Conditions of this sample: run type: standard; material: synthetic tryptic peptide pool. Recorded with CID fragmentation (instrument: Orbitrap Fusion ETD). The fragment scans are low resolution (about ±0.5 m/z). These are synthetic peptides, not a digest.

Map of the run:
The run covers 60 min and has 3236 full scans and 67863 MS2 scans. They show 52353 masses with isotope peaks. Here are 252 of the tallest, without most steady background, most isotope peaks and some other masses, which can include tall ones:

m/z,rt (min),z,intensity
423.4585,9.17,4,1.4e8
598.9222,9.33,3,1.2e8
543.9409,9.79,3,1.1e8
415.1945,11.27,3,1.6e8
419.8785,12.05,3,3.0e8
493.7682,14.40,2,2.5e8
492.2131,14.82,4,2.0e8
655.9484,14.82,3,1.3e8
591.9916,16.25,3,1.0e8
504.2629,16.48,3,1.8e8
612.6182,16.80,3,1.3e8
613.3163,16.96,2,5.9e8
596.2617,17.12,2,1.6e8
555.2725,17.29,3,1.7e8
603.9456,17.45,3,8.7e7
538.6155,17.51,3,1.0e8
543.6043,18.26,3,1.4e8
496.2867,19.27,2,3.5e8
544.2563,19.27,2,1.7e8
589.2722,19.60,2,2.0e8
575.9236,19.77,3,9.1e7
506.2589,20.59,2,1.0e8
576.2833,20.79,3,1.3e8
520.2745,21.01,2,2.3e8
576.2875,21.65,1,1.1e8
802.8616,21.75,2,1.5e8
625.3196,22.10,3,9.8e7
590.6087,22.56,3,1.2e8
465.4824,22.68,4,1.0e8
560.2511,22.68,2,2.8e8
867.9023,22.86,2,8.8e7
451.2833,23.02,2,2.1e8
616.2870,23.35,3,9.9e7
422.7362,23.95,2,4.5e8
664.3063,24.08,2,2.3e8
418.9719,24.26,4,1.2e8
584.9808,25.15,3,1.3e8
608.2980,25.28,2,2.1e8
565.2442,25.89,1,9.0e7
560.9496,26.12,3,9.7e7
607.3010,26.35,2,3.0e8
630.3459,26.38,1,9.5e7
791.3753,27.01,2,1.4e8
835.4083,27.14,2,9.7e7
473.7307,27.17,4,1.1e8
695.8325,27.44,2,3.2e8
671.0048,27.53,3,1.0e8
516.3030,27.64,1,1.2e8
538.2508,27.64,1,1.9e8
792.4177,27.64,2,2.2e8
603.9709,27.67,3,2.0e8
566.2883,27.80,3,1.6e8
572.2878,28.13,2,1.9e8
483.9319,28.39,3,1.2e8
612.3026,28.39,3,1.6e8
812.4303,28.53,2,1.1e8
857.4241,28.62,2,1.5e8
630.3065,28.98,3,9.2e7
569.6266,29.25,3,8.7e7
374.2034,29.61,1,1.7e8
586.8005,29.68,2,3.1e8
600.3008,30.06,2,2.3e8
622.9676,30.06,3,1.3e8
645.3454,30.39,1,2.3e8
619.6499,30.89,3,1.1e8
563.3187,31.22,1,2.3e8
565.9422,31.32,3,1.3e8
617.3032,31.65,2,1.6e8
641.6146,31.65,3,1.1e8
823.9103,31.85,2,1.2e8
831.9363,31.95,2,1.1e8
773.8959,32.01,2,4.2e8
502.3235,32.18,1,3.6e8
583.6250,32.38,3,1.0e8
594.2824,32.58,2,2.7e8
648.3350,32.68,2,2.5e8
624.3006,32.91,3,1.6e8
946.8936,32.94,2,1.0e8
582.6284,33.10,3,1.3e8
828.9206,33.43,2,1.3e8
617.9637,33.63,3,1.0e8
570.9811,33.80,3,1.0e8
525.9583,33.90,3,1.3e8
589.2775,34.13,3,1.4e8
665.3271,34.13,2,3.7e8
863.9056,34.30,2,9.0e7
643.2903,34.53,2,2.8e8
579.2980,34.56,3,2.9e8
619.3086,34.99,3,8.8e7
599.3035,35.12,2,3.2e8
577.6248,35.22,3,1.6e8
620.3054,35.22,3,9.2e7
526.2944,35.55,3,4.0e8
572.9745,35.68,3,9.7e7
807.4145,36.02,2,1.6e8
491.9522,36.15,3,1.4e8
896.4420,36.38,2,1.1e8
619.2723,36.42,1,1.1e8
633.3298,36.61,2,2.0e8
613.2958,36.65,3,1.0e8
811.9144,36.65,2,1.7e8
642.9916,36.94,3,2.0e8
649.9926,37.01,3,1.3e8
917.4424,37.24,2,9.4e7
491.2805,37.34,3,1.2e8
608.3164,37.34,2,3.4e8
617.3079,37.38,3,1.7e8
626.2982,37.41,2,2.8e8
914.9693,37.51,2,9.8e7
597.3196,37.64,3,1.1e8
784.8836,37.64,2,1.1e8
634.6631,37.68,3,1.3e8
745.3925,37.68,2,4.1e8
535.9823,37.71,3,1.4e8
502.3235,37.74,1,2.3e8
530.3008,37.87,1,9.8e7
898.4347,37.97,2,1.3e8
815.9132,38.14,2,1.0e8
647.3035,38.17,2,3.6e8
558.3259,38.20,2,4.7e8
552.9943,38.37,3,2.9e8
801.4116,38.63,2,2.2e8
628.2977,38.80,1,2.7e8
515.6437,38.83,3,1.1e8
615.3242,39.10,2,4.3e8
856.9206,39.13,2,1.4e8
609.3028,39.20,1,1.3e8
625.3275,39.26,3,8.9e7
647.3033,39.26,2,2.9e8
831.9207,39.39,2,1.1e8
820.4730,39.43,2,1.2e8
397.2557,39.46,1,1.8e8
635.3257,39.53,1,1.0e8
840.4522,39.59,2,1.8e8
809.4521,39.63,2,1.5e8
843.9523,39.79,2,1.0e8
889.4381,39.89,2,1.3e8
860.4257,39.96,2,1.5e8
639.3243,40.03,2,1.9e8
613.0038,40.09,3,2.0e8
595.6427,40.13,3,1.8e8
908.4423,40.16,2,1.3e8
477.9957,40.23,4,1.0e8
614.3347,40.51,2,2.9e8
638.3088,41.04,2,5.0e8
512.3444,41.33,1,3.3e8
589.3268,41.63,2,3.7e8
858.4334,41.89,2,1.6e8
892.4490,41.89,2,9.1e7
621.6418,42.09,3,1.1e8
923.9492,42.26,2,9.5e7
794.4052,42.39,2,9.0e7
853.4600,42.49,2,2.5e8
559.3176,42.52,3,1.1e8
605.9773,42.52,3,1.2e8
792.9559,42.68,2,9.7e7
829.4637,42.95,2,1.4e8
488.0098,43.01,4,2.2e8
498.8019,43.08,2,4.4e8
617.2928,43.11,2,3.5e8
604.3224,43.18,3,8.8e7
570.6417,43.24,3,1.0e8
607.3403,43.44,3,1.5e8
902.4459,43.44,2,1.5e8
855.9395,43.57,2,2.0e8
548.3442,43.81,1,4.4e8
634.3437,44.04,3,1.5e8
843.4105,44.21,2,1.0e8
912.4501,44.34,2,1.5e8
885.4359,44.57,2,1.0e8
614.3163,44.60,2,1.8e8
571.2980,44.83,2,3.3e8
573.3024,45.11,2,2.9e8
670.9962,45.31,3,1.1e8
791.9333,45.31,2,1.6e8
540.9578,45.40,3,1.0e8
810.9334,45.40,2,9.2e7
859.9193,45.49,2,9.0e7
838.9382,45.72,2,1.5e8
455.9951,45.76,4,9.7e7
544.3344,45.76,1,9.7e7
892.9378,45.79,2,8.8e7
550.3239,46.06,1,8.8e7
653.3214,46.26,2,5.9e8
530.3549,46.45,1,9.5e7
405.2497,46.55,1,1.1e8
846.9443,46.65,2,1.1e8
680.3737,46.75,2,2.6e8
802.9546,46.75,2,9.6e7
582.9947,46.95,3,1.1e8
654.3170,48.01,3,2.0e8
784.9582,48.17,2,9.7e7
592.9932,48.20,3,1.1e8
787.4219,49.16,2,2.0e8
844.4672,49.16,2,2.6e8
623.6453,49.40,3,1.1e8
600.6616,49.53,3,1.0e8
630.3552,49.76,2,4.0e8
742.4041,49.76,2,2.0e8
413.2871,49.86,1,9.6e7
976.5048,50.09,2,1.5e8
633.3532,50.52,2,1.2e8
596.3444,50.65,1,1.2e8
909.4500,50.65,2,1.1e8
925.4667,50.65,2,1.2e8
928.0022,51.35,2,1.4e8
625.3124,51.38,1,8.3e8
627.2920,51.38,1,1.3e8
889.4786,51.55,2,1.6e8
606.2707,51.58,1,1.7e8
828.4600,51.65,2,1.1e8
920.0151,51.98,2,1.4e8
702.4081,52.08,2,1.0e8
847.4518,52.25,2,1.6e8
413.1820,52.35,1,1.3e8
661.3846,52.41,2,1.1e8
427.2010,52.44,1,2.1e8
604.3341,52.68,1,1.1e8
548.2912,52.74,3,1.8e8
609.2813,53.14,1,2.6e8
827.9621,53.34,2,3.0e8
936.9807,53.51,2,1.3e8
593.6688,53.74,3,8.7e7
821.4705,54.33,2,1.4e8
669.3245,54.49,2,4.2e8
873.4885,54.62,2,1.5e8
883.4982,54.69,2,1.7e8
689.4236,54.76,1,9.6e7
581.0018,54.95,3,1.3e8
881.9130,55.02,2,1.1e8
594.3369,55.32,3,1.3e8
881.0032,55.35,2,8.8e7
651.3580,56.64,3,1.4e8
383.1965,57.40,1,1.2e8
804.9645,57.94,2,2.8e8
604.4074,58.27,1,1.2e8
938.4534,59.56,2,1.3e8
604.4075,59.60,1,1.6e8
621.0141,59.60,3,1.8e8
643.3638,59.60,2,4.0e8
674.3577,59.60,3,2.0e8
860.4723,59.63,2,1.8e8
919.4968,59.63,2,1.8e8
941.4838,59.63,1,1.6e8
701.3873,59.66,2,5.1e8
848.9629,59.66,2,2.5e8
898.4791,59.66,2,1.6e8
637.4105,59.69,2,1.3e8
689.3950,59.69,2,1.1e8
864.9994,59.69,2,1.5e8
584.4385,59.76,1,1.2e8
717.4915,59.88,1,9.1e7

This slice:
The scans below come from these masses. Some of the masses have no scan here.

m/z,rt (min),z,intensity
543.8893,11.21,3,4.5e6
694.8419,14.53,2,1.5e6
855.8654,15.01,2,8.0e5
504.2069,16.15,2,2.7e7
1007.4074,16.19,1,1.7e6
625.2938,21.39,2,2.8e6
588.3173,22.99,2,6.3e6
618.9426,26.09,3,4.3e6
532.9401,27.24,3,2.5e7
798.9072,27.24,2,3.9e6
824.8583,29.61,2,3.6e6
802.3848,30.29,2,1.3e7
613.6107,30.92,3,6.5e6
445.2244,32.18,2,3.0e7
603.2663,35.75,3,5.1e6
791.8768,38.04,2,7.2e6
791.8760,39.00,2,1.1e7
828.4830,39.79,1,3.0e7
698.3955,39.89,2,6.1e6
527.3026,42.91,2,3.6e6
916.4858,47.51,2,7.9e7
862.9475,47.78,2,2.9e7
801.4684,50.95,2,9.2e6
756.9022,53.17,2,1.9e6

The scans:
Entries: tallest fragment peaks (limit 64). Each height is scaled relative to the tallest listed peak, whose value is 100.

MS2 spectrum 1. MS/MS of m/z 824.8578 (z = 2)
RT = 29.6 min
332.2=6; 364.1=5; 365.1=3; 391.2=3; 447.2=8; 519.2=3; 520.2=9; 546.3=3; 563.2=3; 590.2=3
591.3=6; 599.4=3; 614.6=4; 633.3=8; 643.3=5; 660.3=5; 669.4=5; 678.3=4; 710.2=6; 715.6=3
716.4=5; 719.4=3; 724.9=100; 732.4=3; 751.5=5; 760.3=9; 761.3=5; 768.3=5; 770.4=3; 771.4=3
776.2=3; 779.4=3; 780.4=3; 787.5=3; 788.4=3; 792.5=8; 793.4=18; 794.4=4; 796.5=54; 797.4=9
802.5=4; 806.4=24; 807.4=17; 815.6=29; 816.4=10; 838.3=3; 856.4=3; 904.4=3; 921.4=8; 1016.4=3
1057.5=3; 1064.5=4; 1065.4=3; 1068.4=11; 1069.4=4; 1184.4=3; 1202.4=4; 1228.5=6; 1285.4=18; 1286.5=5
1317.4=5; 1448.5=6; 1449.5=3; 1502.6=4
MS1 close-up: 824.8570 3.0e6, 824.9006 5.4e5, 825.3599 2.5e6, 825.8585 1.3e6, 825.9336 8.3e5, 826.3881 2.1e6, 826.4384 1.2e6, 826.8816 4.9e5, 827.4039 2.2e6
Candidates, best first:
* TVYGC(+57.02)FQC(+57.02)SVDGQK - 99%
Peak annotations:
332.2: y(3)
364.1: b(3)
447.2: y(4)
546.3: y(5)
563.2: b(5)-H2O
633.3: y(6)
643.3: y(11)++
710.2: b(6)-H2O
724.9: y(12)++
776.2: y(7)-NH3
793.4: y(7)
794.4: y(7) isotope
815.6: prec-H2O++
838.3: b(7)-H2O
856.4: b(7)
904.4: y(8)-NH3
921.4: y(8)
1016.4: b(8)
1068.4: y(9)
1069.4: y(9) isotope
1184.4: b(10)-H2O
1202.4: b(10)
1228.5: y(10)
1285.4: y(11)
1286.5: y(11) isotope
1317.4: b(11)
1448.5: y(12)
1449.5: y(12) isotope
1502.6: b(13)

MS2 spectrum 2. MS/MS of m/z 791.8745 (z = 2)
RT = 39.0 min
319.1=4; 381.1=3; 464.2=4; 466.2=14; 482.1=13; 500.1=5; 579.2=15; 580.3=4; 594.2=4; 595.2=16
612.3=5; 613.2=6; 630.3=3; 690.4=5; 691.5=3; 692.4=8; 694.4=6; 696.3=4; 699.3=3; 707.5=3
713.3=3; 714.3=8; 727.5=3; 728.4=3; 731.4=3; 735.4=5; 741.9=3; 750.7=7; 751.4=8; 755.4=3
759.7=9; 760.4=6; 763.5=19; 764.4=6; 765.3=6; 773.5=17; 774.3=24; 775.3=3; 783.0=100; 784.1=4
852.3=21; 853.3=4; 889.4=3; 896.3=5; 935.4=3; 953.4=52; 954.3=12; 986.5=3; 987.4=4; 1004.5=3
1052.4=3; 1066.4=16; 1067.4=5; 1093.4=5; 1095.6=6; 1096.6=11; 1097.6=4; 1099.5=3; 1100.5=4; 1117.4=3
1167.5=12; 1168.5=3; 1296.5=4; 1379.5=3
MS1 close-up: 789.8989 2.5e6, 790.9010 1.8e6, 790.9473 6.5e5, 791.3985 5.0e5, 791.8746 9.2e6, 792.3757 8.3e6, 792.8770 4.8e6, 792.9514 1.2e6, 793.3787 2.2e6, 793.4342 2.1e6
Candidates, best first:
* QGTETITC(+57.02)ILM(+15.99)DGK - 99%
Peak annotations:
319.1: y(3)
466.2: y(4)
500.1: b(5)-NH3
579.2: y(5)
580.3: y(5) isotope
612.3: b(6)-H2O
613.2: b(6)-NH3
630.3: b(6)
692.4: y(6)
699.3: y(12)++
713.3: b(7)-H2O
714.3: b(7)-NH3
731.4: b(7)
783.0: prec-H2O++
852.3: y(7)
853.3: y(7) isotope
935.4: y(8)-H2O
953.4: y(8)
954.3: y(8) isotope
986.5: b(9)-H2O
987.4: b(9)-NH3
1004.5: b(9)
1066.4: y(9)
1067.4: y(9) isotope
1099.5: b(10)-H2O
1100.5: b(10)-NH3
1117.4: b(10)
1167.5: y(10)
1168.5: y(10) isotope
1296.5: y(11)
1379.5: b(12)

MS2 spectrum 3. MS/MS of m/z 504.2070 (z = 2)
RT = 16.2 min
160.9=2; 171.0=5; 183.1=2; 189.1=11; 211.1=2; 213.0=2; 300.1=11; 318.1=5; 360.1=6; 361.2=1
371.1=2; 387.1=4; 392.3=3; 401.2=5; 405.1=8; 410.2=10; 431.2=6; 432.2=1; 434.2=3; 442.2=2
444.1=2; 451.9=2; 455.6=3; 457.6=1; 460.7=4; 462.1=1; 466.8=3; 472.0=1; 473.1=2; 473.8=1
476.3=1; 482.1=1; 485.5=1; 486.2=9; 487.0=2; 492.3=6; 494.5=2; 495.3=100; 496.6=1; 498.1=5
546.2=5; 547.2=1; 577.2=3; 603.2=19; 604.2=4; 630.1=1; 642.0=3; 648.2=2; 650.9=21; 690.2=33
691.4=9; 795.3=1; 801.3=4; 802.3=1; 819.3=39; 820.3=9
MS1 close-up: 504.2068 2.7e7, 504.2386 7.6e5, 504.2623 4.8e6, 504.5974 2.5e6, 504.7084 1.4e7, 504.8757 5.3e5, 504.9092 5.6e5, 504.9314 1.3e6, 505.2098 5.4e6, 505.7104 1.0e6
Candidates, best first:
* STESGDAFHG - 99%
Peak annotations:
171.0: b(2)-H2O
189.1: b(2)
213.0: y(2)
300.1: b(3)-H2O
318.1: b(3)
360.1: y(3)
361.2: y(3) isotope
387.1: b(4)-H2O
405.1: b(4)
410.2: y(8)++
431.2: y(4)
432.2: y(4) isotope
434.2: a(5)
460.7: y(9)++
495.3: prec-H2O++
546.2: y(5)
547.2: y(5) isotope
577.2: b(6)
603.2: y(6)
604.2: y(6) isotope
648.2: b(7)
690.2: y(7)
691.4: y(7) isotope
801.3: y(8)-H2O
802.3: y(8)-H2O isotope
819.3: y(8)
820.3: y(8) isotope

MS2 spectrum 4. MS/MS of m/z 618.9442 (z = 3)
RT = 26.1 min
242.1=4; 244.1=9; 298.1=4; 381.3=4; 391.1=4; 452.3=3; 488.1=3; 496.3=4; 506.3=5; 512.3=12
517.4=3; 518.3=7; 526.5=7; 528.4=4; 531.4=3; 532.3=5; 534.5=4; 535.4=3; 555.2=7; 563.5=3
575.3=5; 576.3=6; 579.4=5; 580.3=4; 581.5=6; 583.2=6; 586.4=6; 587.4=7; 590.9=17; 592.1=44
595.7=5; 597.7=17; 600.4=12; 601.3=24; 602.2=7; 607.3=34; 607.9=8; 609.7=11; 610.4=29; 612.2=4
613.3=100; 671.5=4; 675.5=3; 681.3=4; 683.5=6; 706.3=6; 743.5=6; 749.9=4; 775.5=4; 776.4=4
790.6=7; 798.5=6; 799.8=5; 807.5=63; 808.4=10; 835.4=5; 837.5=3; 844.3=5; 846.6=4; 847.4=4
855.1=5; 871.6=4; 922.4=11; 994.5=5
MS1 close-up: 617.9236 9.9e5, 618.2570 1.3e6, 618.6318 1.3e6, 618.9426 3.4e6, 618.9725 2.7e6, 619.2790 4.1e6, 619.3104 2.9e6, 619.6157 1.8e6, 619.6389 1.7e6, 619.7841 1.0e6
Candidates, best first:
* LQDEM(+15.99)AFC(+57.02)YTQAPHK - 99%
Peak annotations:
242.1: b(2)
381.3: y(3)
452.3: y(4)
576.3: y(9)++
613.3: prec-H2O+++
681.3: y(6)
749.9: y(12)++
807.5: y(13)++

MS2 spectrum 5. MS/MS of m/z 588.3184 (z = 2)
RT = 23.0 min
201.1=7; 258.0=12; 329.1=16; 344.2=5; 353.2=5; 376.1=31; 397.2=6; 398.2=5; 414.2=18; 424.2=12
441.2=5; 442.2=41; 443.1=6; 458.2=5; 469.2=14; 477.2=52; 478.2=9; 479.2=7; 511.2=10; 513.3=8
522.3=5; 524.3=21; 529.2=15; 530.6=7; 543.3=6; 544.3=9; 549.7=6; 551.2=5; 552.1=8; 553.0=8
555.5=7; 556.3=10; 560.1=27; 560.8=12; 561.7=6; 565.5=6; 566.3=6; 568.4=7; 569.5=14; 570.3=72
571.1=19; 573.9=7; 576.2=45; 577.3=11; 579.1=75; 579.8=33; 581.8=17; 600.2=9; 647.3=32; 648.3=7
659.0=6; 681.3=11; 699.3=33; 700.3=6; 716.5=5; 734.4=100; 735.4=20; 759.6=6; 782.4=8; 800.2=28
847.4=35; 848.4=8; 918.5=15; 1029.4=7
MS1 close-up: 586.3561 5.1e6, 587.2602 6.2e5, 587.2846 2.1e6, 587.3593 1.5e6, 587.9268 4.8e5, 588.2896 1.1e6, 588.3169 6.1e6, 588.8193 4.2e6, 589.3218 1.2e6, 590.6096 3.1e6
Candidates, best first:
* EQALSAVTTQK - 99%
Peak annotations:
258.0: b(2)
329.1: b(3)
376.1: y(3)
414.2: a(4)
424.2: b(4)-H2O
442.2: b(4)
443.1: b(4) isotope
477.2: y(4)
478.2: y(4) isotope
511.2: b(5)-H2O
529.2: b(5)
576.2: y(5)
577.3: y(5) isotope
579.1: prec-H2O++
600.2: b(6)
647.3: y(6)
648.3: y(6) isotope
681.3: b(7)-H2O
699.3: b(7)
700.3: b(7) isotope
734.4: y(7)
735.4: y(7) isotope
782.4: b(8)-H2O
800.2: b(8)
847.4: y(8)
848.4: y(8) isotope
918.5: y(9)

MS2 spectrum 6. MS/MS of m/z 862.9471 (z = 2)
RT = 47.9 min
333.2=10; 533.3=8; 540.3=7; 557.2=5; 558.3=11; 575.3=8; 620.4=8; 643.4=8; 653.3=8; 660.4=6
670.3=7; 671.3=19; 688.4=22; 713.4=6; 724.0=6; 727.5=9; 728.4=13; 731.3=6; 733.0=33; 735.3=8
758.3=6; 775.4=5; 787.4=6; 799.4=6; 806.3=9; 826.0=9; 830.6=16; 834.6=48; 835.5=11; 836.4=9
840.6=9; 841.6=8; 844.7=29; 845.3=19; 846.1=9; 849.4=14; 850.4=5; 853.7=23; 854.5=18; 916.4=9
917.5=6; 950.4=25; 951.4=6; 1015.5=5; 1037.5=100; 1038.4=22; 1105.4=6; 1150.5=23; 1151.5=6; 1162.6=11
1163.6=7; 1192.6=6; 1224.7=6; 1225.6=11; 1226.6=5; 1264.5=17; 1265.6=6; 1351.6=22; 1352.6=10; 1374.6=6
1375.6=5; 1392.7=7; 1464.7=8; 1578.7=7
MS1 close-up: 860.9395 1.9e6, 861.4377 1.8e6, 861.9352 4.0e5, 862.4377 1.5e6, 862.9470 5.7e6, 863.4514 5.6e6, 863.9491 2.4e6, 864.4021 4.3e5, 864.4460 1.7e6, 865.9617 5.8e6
Candidates, best first:
* LFLSNLSTNDSSLWK - 99%
Peak annotations:
333.2: y(2)
533.3: y(4)
557.2: b(5)-H2O
558.3: b(5)-NH3
575.3: b(5)
620.4: y(5)
660.4: a(6)
670.3: b(6)-H2O
671.3: b(6)-NH3
688.4: b(6)
724.0: y(13)-H2O++
733.0: y(13)++
735.3: y(6)
758.3: b(7)-NH3
775.4: b(7)
806.3: y(14)++
849.4: y(7)
850.4: y(7) isotope
950.4: y(8)
951.4: y(8) isotope
1037.5: y(9)
1038.4: y(9) isotope
1105.4: b(10)
1150.5: y(10)
1151.5: y(10) isotope
1192.6: b(11)
1264.5: y(11)
1265.6: y(11) isotope
1351.6: y(12)
1352.6: y(12) isotope
1374.6: b(13)-H2O
1392.7: b(13)
1464.7: y(13)
1578.7: b(14)

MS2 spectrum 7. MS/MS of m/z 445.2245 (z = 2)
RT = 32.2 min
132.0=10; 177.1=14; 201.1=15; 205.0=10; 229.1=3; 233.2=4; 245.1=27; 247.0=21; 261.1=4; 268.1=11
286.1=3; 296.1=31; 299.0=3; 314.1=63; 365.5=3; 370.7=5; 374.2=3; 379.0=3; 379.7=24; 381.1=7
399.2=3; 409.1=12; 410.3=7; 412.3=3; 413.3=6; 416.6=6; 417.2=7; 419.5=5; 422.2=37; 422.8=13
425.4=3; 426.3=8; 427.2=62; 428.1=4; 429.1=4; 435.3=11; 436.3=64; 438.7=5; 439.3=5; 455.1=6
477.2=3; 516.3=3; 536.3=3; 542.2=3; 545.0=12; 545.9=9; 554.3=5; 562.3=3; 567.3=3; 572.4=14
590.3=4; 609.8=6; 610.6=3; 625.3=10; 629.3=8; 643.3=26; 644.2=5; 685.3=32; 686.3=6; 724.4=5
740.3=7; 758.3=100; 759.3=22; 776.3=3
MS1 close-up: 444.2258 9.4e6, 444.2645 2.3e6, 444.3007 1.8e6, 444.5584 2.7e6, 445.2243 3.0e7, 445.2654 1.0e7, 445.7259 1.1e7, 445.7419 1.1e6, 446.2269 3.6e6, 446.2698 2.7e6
Candidates, best first:
* GFIHSTDL - 99%
Peak annotations:
132.0: y(1)
177.1: a(2)
205.0: b(2)
229.1: y(2)-H2O
247.0: y(2)
379.7: b(7)++
435.3: y(4)
436.3: prec-H2O++
455.1: b(4)
542.2: b(5)
554.3: y(5)-H2O
572.4: y(5)
625.3: b(6)-H2O
643.3: b(6)
644.2: b(6) isotope
685.3: y(6)
686.3: y(6) isotope
740.3: b(7)-H2O
758.3: b(7)
759.3: b(7) isotope

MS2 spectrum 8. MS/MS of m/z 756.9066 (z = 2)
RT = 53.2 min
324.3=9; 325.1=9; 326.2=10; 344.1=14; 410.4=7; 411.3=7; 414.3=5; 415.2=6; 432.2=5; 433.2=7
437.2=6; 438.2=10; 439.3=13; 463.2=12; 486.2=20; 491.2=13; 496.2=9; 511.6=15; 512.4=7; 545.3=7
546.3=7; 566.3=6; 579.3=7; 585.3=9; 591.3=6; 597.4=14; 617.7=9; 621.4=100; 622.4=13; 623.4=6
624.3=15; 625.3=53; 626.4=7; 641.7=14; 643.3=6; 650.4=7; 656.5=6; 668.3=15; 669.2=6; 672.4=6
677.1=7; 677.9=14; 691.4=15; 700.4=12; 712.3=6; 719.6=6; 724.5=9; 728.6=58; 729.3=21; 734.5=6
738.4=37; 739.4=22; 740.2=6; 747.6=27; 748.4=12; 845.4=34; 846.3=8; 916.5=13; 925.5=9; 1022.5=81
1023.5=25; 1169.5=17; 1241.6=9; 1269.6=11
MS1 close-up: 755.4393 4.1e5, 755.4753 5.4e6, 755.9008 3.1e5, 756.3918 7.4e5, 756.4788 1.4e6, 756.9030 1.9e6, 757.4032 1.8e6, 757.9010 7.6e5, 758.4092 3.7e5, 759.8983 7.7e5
Candidates, best first:
* MVIFPPGFQHNLL - 99%
Peak annotations:
326.2: b(3)-H2O
344.1: b(3)
463.2: a(4) or y(8)++
491.2: b(4)
496.2: y(4)
585.3: y(10)++
624.3: y(5)
641.7: y(11)++
691.4: y(12)++ or b(12)++
925.5: y(8)
1022.5: y(9)
1023.5: y(9) isotope
1169.5: y(10)

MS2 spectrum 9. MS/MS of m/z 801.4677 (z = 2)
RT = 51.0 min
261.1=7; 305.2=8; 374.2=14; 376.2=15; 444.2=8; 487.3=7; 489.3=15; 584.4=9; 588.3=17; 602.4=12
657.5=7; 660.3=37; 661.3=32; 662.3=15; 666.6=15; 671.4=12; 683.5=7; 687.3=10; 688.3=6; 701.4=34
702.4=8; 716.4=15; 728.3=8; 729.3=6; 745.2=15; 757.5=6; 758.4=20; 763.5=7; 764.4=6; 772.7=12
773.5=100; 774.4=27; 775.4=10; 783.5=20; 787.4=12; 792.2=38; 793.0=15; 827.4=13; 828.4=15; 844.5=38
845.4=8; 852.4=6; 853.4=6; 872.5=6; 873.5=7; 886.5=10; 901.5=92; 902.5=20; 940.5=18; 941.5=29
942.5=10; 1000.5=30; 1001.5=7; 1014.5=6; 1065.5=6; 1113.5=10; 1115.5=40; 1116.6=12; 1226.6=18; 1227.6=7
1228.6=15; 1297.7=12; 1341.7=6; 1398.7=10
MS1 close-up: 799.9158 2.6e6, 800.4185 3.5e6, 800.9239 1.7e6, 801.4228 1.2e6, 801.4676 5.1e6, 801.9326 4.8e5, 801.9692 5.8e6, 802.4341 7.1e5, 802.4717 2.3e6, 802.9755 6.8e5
Candidates, best first:
* LFLLDVGGAQVLATGK - 99%
Peak annotations:
261.1: b(2)
305.2: y(3)
374.2: b(3)
376.2: y(4)
487.3: b(4)
489.3: y(5)
584.4: b(5)-H2O
588.3: y(6)
602.4: b(5)
671.4: y(14)++
683.5: b(6)-H2O
701.4: b(6)
702.4: b(6) isotope
716.4: y(7)
745.2: y(15)++
758.4: b(7)
787.4: y(8)
792.2: prec-H2O++
827.4: y(9)-NH3
844.5: y(9)
845.4: y(9) isotope
886.5: b(9)
901.5: y(10)
902.5: y(10) isotope
1000.5: y(11)
1001.5: y(11) isotope
1014.5: b(10)
1113.5: b(11)
1115.5: y(12)
1116.6: y(12) isotope
1226.6: b(12)
1227.6: b(12) isotope
1228.6: y(13)
1297.7: b(13)
1341.7: y(14)
1398.7: b(14)

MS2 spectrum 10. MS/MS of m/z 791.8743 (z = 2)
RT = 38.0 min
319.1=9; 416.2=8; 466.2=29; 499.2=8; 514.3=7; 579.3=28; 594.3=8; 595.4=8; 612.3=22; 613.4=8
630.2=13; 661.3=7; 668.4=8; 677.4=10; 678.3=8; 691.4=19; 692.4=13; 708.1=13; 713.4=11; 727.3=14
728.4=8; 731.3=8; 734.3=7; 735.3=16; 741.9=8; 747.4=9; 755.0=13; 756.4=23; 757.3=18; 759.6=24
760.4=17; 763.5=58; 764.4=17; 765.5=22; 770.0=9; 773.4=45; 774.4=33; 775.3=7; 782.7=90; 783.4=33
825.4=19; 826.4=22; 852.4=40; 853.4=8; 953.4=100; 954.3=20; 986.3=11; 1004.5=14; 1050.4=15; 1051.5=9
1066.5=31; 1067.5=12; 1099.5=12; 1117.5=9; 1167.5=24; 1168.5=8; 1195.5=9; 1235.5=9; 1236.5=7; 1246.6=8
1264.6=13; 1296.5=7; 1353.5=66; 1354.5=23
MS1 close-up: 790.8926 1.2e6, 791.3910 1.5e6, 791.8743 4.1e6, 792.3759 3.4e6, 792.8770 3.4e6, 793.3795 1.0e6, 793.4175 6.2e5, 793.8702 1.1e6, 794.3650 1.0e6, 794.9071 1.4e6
The same precursor as scan 2. The peaks in common include that scan's y(3), y(4), y(5), y(7), y(8), y(9), y(10) and y(11).
Candidates, best first:
* QGTETITC(+57.02)ILM(+15.99)DGK - 98%
Peak annotations:
319.1: y(3)
416.2: b(4)
466.2: y(4)
499.2: b(5)-H2O
579.3: y(5)
612.3: b(6)-H2O
630.2: b(6)
731.3: b(7)
782.7: prec-H2O++
852.4: y(7)
853.4: y(7) isotope
953.4: y(8)
954.3: y(8) isotope
986.3: b(9)-H2O
1004.5: b(9)
1066.5: y(9)
1067.5: y(9) isotope
1099.5: b(10)-H2O
1117.5: b(10)
1167.5: y(10)
1168.5: y(10) isotope
1246.6: b(11)-H2O
1264.6: b(11)
1296.5: y(11)

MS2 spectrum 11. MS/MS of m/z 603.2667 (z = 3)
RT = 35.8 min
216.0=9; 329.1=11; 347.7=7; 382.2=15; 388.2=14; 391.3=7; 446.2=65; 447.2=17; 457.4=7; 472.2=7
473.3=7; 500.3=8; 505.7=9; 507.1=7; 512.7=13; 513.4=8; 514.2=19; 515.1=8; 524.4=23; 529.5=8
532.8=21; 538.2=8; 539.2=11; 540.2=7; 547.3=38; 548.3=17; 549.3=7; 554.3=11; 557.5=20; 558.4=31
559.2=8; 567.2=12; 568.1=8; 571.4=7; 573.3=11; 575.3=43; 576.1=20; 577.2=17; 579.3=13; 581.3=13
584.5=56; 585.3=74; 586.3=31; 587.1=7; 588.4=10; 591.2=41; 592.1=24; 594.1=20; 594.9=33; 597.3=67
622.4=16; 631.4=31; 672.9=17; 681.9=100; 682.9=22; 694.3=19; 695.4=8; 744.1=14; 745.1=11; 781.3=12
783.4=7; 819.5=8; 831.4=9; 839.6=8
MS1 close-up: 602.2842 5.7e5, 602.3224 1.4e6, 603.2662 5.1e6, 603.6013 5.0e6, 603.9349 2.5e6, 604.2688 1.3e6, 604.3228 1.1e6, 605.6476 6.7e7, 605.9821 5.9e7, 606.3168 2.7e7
Candidates, best first:
* C(+57.02)DHPYAPWSFTPSSR - 90%
Peak annotations:
347.7: y(6)++
391.3: y(7)++
446.2: y(4)
447.2: y(4) isotope
514.2: b(8)++
532.8: y(9)++
547.3: y(5)
548.3: y(5) isotope
597.3: prec-H2O+++
622.4: b(10)-H2O++
631.4: b(10)++
681.9: b(11)++
694.3: y(6)
695.4: y(6) isotope
744.1: b(6)
781.3: y(7)

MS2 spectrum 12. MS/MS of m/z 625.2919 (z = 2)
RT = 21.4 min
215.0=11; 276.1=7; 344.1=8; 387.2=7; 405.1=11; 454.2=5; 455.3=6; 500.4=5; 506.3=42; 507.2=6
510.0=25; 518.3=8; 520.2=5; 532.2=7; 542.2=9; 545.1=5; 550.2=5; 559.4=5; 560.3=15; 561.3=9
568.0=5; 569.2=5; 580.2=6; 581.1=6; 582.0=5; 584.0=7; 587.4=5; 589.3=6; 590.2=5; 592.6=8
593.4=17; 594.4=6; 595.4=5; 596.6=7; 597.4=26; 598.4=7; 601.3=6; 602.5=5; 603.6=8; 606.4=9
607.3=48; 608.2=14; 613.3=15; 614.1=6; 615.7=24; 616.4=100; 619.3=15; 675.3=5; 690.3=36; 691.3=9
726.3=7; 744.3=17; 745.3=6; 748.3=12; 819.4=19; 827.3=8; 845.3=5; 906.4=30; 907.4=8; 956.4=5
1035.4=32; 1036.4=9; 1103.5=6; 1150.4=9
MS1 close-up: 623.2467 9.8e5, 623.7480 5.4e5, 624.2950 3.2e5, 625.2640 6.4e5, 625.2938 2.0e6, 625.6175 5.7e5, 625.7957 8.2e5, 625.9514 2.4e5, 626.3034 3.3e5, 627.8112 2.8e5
Candidates, best first:
* VDESEALTEEK - 99%
Peak annotations:
215.0: b(2)
276.1: y(2)
344.1: b(3)
387.2: y(3)-H2O
405.1: y(3)
506.3: y(4)
507.2: y(4) isotope
518.3: y(9)++
532.2: a(5)
542.2: b(5)-H2O
560.3: b(5)
601.3: y(5)-H2O
613.3: b(6)-H2O
614.1: b(6)-H2O isotope
616.4: prec-H2O++
619.3: y(5)
690.3: y(6)
691.3: y(6) isotope
726.3: b(7)-H2O
744.3: b(7)
745.3: b(7) isotope
819.4: y(7)
827.3: b(8)-H2O
845.3: b(8)
906.4: y(8)
907.4: y(8) isotope
956.4: b(9)-H2O
1035.4: y(9)
1036.4: y(9) isotope
1103.5: b(10)
1150.4: y(10)

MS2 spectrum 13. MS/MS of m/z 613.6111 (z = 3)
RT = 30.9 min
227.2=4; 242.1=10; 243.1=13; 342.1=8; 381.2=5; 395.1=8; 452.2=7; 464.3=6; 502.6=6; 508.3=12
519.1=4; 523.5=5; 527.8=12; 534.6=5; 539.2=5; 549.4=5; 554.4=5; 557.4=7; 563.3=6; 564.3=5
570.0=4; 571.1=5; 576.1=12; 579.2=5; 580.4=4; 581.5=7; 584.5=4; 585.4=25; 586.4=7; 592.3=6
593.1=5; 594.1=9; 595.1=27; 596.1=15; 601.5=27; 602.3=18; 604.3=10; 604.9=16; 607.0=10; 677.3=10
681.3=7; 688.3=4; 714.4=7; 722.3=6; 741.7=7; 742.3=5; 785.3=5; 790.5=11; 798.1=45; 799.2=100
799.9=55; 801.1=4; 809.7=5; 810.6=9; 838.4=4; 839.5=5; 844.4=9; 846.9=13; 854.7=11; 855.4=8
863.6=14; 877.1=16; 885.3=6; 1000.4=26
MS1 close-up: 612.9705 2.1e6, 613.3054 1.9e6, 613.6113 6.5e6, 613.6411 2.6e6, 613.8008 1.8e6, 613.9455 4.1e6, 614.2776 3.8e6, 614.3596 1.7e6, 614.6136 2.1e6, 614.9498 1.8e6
Relative to scan 4, the neutral mass is about 16.00 Da lighter. Recurring here: that scan's b(2), y(3) and y(6). Moved by the same mass, divided by the ion's charge: that scan's y(13)++ to 799.2.
Candidates, best first:
* LQDEMAFC(+57.02)YTQAPHK - 99%
Peak annotations:
242.1: b(2)
381.2: y(3)
563.3: y(5)-NH3
576.1: y(14)+++ or y(9)++
677.3: y(11)++
681.3: y(6)
688.3: b(6)
790.5: y(13)-H2O++
799.2: y(13)++
844.4: y(7)
846.9: b(14)++
863.6: y(14)++

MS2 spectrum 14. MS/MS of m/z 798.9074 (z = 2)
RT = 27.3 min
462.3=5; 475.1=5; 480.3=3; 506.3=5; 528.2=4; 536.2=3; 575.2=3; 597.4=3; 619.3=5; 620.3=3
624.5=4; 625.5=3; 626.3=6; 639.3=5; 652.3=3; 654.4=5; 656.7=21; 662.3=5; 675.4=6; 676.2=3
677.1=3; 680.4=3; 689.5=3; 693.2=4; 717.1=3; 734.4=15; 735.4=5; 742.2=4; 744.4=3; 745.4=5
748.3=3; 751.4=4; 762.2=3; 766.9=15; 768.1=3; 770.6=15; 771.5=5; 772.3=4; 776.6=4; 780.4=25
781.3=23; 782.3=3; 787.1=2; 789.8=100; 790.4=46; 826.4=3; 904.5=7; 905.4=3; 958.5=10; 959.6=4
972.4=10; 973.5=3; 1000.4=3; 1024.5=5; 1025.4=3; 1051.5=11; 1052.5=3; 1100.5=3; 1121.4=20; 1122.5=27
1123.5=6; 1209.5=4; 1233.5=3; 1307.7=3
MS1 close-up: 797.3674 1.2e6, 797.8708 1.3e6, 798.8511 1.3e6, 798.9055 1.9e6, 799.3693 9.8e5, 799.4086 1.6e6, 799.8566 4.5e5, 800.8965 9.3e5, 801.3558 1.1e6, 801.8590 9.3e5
Candidates, best first:
* EC(+57.02)GKAFNQSLTLTK - 90%
* EC(+57.02)GKAFSLTSDLIR - 10%
Peak annotations (top candidate):
462.3: y(4)
475.1: b(4)
528.2: b(5)-H2O
662.3: y(6)
693.2: b(6)
734.4: y(13)++
789.8: prec-H2O++
790.4: y(7)
904.5: y(8)
905.4: y(8) isotope
1051.5: y(9)
1052.5: y(9) isotope
1122.5: y(10)
1123.5: y(10) isotope
1307.7: y(12)

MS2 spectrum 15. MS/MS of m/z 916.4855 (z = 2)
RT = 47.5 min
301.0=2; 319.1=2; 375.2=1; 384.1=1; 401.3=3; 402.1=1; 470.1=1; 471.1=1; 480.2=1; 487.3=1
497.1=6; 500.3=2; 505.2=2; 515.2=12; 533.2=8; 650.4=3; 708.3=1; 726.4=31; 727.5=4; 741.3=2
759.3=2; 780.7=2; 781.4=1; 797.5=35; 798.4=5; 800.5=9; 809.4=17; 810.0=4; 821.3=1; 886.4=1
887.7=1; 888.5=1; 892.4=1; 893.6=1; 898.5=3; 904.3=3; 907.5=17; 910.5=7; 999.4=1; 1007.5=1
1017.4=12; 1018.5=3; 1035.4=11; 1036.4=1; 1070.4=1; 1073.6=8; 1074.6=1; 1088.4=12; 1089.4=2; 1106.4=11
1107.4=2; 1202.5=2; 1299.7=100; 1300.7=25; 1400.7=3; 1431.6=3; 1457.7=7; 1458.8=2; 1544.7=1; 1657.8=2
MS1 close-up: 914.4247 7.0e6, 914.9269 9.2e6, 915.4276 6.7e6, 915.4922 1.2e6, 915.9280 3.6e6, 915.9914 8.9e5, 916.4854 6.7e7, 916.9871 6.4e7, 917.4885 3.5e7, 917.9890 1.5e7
Candidates, best first:
* TLC(+57.02)GTPEYIAPEVLLR - 99%
Peak annotations:
401.3: y(3)
505.2: a(5)
515.2: b(5)-H2O
533.2: b(5)
650.4: y(11)++
726.4: y(6)
727.5: y(6) isotope
741.3: b(7)-H2O
759.3: b(7)
797.5: y(7)
798.4: y(7) isotope
800.5: y(14)-H2O++
809.4: y(14)++
904.3: b(8)-H2O
907.5: prec-H2O++
910.5: y(8)
1017.4: b(9)-H2O
1018.5: b(9)-H2O isotope
1035.4: b(9)
1036.4: b(9) isotope
1073.6: y(9)
1074.6: y(9) isotope
1088.4: b(10)-H2O
1106.4: b(10)
1107.4: b(10) isotope
1299.7: y(11)
1300.7: y(11) isotope
1400.7: y(12)
1431.6: b(13)
1457.7: y(13)
1458.8: y(13) isotope
1544.7: b(14)
1657.8: b(15)

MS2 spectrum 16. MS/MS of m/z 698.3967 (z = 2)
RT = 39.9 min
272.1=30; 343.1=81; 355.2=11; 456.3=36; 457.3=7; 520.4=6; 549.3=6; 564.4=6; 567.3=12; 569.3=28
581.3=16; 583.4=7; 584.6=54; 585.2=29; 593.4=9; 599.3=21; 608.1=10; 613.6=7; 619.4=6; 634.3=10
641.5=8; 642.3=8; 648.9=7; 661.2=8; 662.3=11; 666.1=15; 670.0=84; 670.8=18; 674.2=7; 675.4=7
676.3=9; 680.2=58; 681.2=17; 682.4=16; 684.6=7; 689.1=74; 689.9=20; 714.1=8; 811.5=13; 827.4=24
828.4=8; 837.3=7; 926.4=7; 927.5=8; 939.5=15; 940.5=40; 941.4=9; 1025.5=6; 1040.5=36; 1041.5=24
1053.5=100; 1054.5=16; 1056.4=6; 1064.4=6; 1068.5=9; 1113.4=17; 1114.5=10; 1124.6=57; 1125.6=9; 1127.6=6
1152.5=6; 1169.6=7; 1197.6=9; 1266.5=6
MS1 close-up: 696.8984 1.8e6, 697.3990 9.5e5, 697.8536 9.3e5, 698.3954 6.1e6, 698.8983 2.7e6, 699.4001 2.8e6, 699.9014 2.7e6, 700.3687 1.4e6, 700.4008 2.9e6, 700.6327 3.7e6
Candidates, best first:
* VVEEGAEILLAPR - 99%
Peak annotations:
272.1: y(2)
343.1: y(3)
456.3: y(4)
567.3: b(6)-H2O
569.3: y(5)
585.2: b(6)
599.3: y(11)++
648.9: y(12)++
682.4: y(6)
689.1: prec-H2O++
714.1: b(7)
811.5: y(7)
827.4: b(8)
828.4: b(8) isotope
939.5: y(9)
940.5: b(9)
941.4: b(9) isotope
1025.5: a(10)
1053.5: b(10)
1054.5: b(10) isotope
1068.5: y(10)
1124.6: b(11)
1125.6: b(11) isotope
1197.6: y(11)

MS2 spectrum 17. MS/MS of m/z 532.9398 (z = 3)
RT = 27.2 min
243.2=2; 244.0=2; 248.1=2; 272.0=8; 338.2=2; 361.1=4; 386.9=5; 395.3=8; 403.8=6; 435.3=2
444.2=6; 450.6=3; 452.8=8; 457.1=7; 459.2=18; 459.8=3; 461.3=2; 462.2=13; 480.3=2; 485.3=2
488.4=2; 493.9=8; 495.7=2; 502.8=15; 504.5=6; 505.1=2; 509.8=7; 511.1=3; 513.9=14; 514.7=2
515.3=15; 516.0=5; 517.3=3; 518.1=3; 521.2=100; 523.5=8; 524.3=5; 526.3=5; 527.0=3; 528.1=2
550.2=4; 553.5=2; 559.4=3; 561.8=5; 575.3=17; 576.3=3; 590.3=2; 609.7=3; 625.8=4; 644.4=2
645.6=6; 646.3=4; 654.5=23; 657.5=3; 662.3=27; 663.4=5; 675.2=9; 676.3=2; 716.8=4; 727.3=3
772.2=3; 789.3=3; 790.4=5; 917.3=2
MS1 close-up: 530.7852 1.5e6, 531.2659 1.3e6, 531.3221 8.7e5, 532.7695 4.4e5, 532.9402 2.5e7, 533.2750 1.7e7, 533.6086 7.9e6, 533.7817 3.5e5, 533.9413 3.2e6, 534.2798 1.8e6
Same neutral mass as scan 14, at another charge and at about the same time. Shared peaks include that scan's y(4), y(6) and y(7).
Candidates, best first:
* EC(+57.02)GKAFNQSLTLTK - 99%
Peak annotations:
248.1: y(2)
272.0: b(2)-H2O
361.1: y(3)
452.8: y(8)++
457.1: b(4)-H2O
459.2: b(8)-H2O++
462.2: y(4)
502.8: b(9)-H2O++
526.3: y(9)++
561.8: y(10)++
575.3: y(5)
576.3: y(5) isotope
625.8: y(11)++
654.5: y(12)++
662.3: y(6)
663.4: y(6) isotope
675.2: b(6)-H2O or b(12)++
790.4: y(7)

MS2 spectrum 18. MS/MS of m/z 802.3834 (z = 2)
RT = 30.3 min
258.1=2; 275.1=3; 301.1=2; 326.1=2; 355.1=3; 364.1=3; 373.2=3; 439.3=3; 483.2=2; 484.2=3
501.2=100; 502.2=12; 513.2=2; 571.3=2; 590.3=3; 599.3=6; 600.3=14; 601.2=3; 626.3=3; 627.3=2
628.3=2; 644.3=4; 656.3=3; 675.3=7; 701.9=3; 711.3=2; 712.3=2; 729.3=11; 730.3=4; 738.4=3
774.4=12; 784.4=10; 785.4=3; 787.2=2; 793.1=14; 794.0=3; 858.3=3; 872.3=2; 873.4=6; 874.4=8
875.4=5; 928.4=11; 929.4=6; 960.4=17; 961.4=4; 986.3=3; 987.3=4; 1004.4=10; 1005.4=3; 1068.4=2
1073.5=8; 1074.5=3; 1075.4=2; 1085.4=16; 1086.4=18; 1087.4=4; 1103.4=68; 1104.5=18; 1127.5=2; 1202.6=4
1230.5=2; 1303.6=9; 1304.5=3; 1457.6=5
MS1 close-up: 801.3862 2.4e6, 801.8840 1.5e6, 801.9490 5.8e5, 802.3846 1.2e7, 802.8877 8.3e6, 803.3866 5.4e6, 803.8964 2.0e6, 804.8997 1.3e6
Candidates, best first:
* NSVTELC(+57.02)AEVPEQK - 99%
Peak annotations:
258.1: y(2)-NH3
275.1: y(2)
301.1: b(3)
483.2: y(4)-H2O
484.2: y(4)-NH3
501.2: y(4)
502.2: y(4) isotope
513.2: b(5)-H2O
600.3: y(5)
601.2: y(5) isotope
626.3: b(6)-H2O
644.3: b(6)
701.9: y(12)++
711.3: y(6)-H2O
712.3: y(6)-NH3
729.3: y(6)
730.3: y(6) isotope
787.2: b(7)-NH3
793.1: prec-H2O++
858.3: b(8)-NH3
875.4: b(8)
960.4: y(8)
961.4: y(8) isotope
986.3: b(9)-H2O
987.3: b(9)-NH3
1004.4: b(9)
1005.4: b(9) isotope
1073.5: y(9)
1074.5: y(9) isotope
1085.4: b(10)-H2O
1086.4: b(10)-NH3
1087.4: b(10)-NH3 isotope
1103.4: b(10)
1104.5: b(10) isotope
1202.6: y(10)
1303.6: y(11)
1304.5: y(11) isotope
1457.6: b(13)

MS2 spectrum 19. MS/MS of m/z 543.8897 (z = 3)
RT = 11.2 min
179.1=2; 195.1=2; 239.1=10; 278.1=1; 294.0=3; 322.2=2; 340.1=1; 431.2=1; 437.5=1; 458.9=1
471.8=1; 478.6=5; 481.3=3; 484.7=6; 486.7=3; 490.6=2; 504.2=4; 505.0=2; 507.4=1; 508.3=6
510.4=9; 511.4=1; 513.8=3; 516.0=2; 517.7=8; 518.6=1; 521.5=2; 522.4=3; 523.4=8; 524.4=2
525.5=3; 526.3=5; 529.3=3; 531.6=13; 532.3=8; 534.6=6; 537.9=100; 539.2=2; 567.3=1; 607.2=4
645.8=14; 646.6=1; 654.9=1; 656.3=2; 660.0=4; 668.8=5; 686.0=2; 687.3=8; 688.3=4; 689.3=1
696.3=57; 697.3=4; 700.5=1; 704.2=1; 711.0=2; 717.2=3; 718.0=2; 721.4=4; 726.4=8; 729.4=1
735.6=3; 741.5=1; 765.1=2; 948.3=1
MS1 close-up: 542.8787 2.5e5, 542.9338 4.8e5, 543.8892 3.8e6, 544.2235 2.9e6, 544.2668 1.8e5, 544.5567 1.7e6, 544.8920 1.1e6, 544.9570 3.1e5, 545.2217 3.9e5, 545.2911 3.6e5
Candidates, best first:
* THTGERPYPC(+57.02)HDC(+57.02) - 99%
Peak annotations:
239.1: b(2)
294.0: y(2)
510.4: y(12)+++
526.3: b(5)
537.9: prec-H2O+++
645.8: y(10)++
668.8: b(11)++
696.3: y(11)++
726.4: b(12)++
765.1: y(12)++

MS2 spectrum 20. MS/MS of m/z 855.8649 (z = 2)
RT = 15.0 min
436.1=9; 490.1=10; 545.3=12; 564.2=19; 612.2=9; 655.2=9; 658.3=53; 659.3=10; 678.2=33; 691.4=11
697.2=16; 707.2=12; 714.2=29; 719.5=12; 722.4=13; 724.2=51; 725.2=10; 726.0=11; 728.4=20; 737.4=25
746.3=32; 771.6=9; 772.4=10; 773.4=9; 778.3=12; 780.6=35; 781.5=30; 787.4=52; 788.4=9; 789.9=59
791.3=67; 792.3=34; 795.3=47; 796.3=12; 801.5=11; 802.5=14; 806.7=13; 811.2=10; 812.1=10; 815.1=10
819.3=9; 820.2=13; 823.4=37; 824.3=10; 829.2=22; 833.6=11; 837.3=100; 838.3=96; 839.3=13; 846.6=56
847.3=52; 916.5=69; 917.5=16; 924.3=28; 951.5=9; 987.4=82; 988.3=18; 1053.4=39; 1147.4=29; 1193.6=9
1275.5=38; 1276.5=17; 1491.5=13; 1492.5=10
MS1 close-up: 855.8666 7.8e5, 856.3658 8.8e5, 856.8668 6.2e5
Candidates, best first:
* KQNSSIEEAC(+57.02)QSESN - 99%
Peak annotations:
436.1: y(4)
545.3: b(5)
564.2: y(5)
658.3: b(6)
659.3: b(6) isotope
707.2: y(6)-NH3
724.2: y(6)
725.2: y(6) isotope
746.3: b(13)++
787.4: b(7)
788.4: b(7) isotope
789.9: b(14)++
795.3: y(7)
796.3: y(7) isotope
846.6: prec-H2O++
916.5: b(8)
917.5: b(8) isotope
924.3: y(8)
987.4: b(9)
988.3: b(9) isotope
1053.4: y(9)
1147.4: b(10)
1275.5: b(11)
1276.5: b(11) isotope
1491.5: b(13)
1492.5: b(13) isotope

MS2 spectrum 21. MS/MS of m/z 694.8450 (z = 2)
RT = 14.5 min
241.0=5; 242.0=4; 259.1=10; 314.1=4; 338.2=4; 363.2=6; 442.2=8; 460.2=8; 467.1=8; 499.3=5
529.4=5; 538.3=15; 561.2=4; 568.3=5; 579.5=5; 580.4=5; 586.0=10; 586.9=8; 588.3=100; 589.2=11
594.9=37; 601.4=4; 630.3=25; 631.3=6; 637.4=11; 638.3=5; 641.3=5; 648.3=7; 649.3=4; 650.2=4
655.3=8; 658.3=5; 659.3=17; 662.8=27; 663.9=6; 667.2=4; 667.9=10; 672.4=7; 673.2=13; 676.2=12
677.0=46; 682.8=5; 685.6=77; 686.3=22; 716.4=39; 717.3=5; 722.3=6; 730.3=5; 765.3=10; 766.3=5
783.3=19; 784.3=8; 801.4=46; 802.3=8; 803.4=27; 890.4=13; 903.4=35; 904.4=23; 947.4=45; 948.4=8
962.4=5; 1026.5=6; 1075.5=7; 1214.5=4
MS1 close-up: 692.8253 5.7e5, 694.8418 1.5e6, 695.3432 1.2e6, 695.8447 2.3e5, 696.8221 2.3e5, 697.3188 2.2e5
Candidates, best first:
* AELQGSSGAPQTSR - 99%
Peak annotations:
314.1: b(3)
363.2: y(3)
442.2: b(4)
499.3: b(5)
538.3: y(11)++
568.3: b(6)-H2O
588.3: y(5)
589.2: y(5) isotope
594.9: y(12)++
641.3: y(6)-H2O
655.3: b(7)-H2O
659.3: y(6) or y(13)++
673.2: b(7)
685.6: prec-H2O++
716.4: y(7)
717.3: y(7) isotope
730.3: b(8)
783.3: b(9)-H2O
801.4: b(9)
802.3: b(9) isotope
803.4: y(8)
890.4: y(9)
947.4: y(10)
948.4: y(10) isotope
1026.5: b(11)
1075.5: y(11)
1214.5: b(13)

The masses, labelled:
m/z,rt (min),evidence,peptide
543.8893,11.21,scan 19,THTGERPYPC(+57.02)HDC(+57.02)
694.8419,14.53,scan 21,AELQGSSGAPQTSR
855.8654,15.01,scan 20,KQNSSIEEAC(+57.02)QSESN
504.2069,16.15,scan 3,STESGDAFHG
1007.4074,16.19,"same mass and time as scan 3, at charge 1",STESGDAFHG
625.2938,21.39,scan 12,VDESEALTEEK
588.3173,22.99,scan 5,EQALSAVTTQK
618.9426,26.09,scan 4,LQDEM(+15.99)AFC(+57.02)YTQAPHK
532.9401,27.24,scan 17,EC(+57.02)GKAFNQSLTLTK
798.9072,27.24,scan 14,EC(+57.02)GKAFNQSLTLTK
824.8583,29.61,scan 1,TVYGC(+57.02)FQC(+57.02)SVDGQK
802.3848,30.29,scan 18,NSVTELC(+57.02)AEVPEQK
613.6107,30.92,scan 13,LQDEMAFC(+57.02)YTQAPHK
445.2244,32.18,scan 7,GFIHSTDL
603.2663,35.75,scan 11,C(+57.02)DHPYAPWSFTPSSR
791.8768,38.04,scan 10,QGTETITC(+57.02)ILM(+15.99)DGK
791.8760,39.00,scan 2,QGTETITC(+57.02)ILM(+15.99)DGK
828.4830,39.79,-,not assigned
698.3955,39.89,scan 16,VVEEGAEILLAPR
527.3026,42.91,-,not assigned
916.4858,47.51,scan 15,TLC(+57.02)GTPEYIAPEVLLR
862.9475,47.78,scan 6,LFLSNLSTNDSSLWK
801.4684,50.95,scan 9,LFLLDVGGAQVLATGK
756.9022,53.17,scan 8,MVIFPPGFQHNLL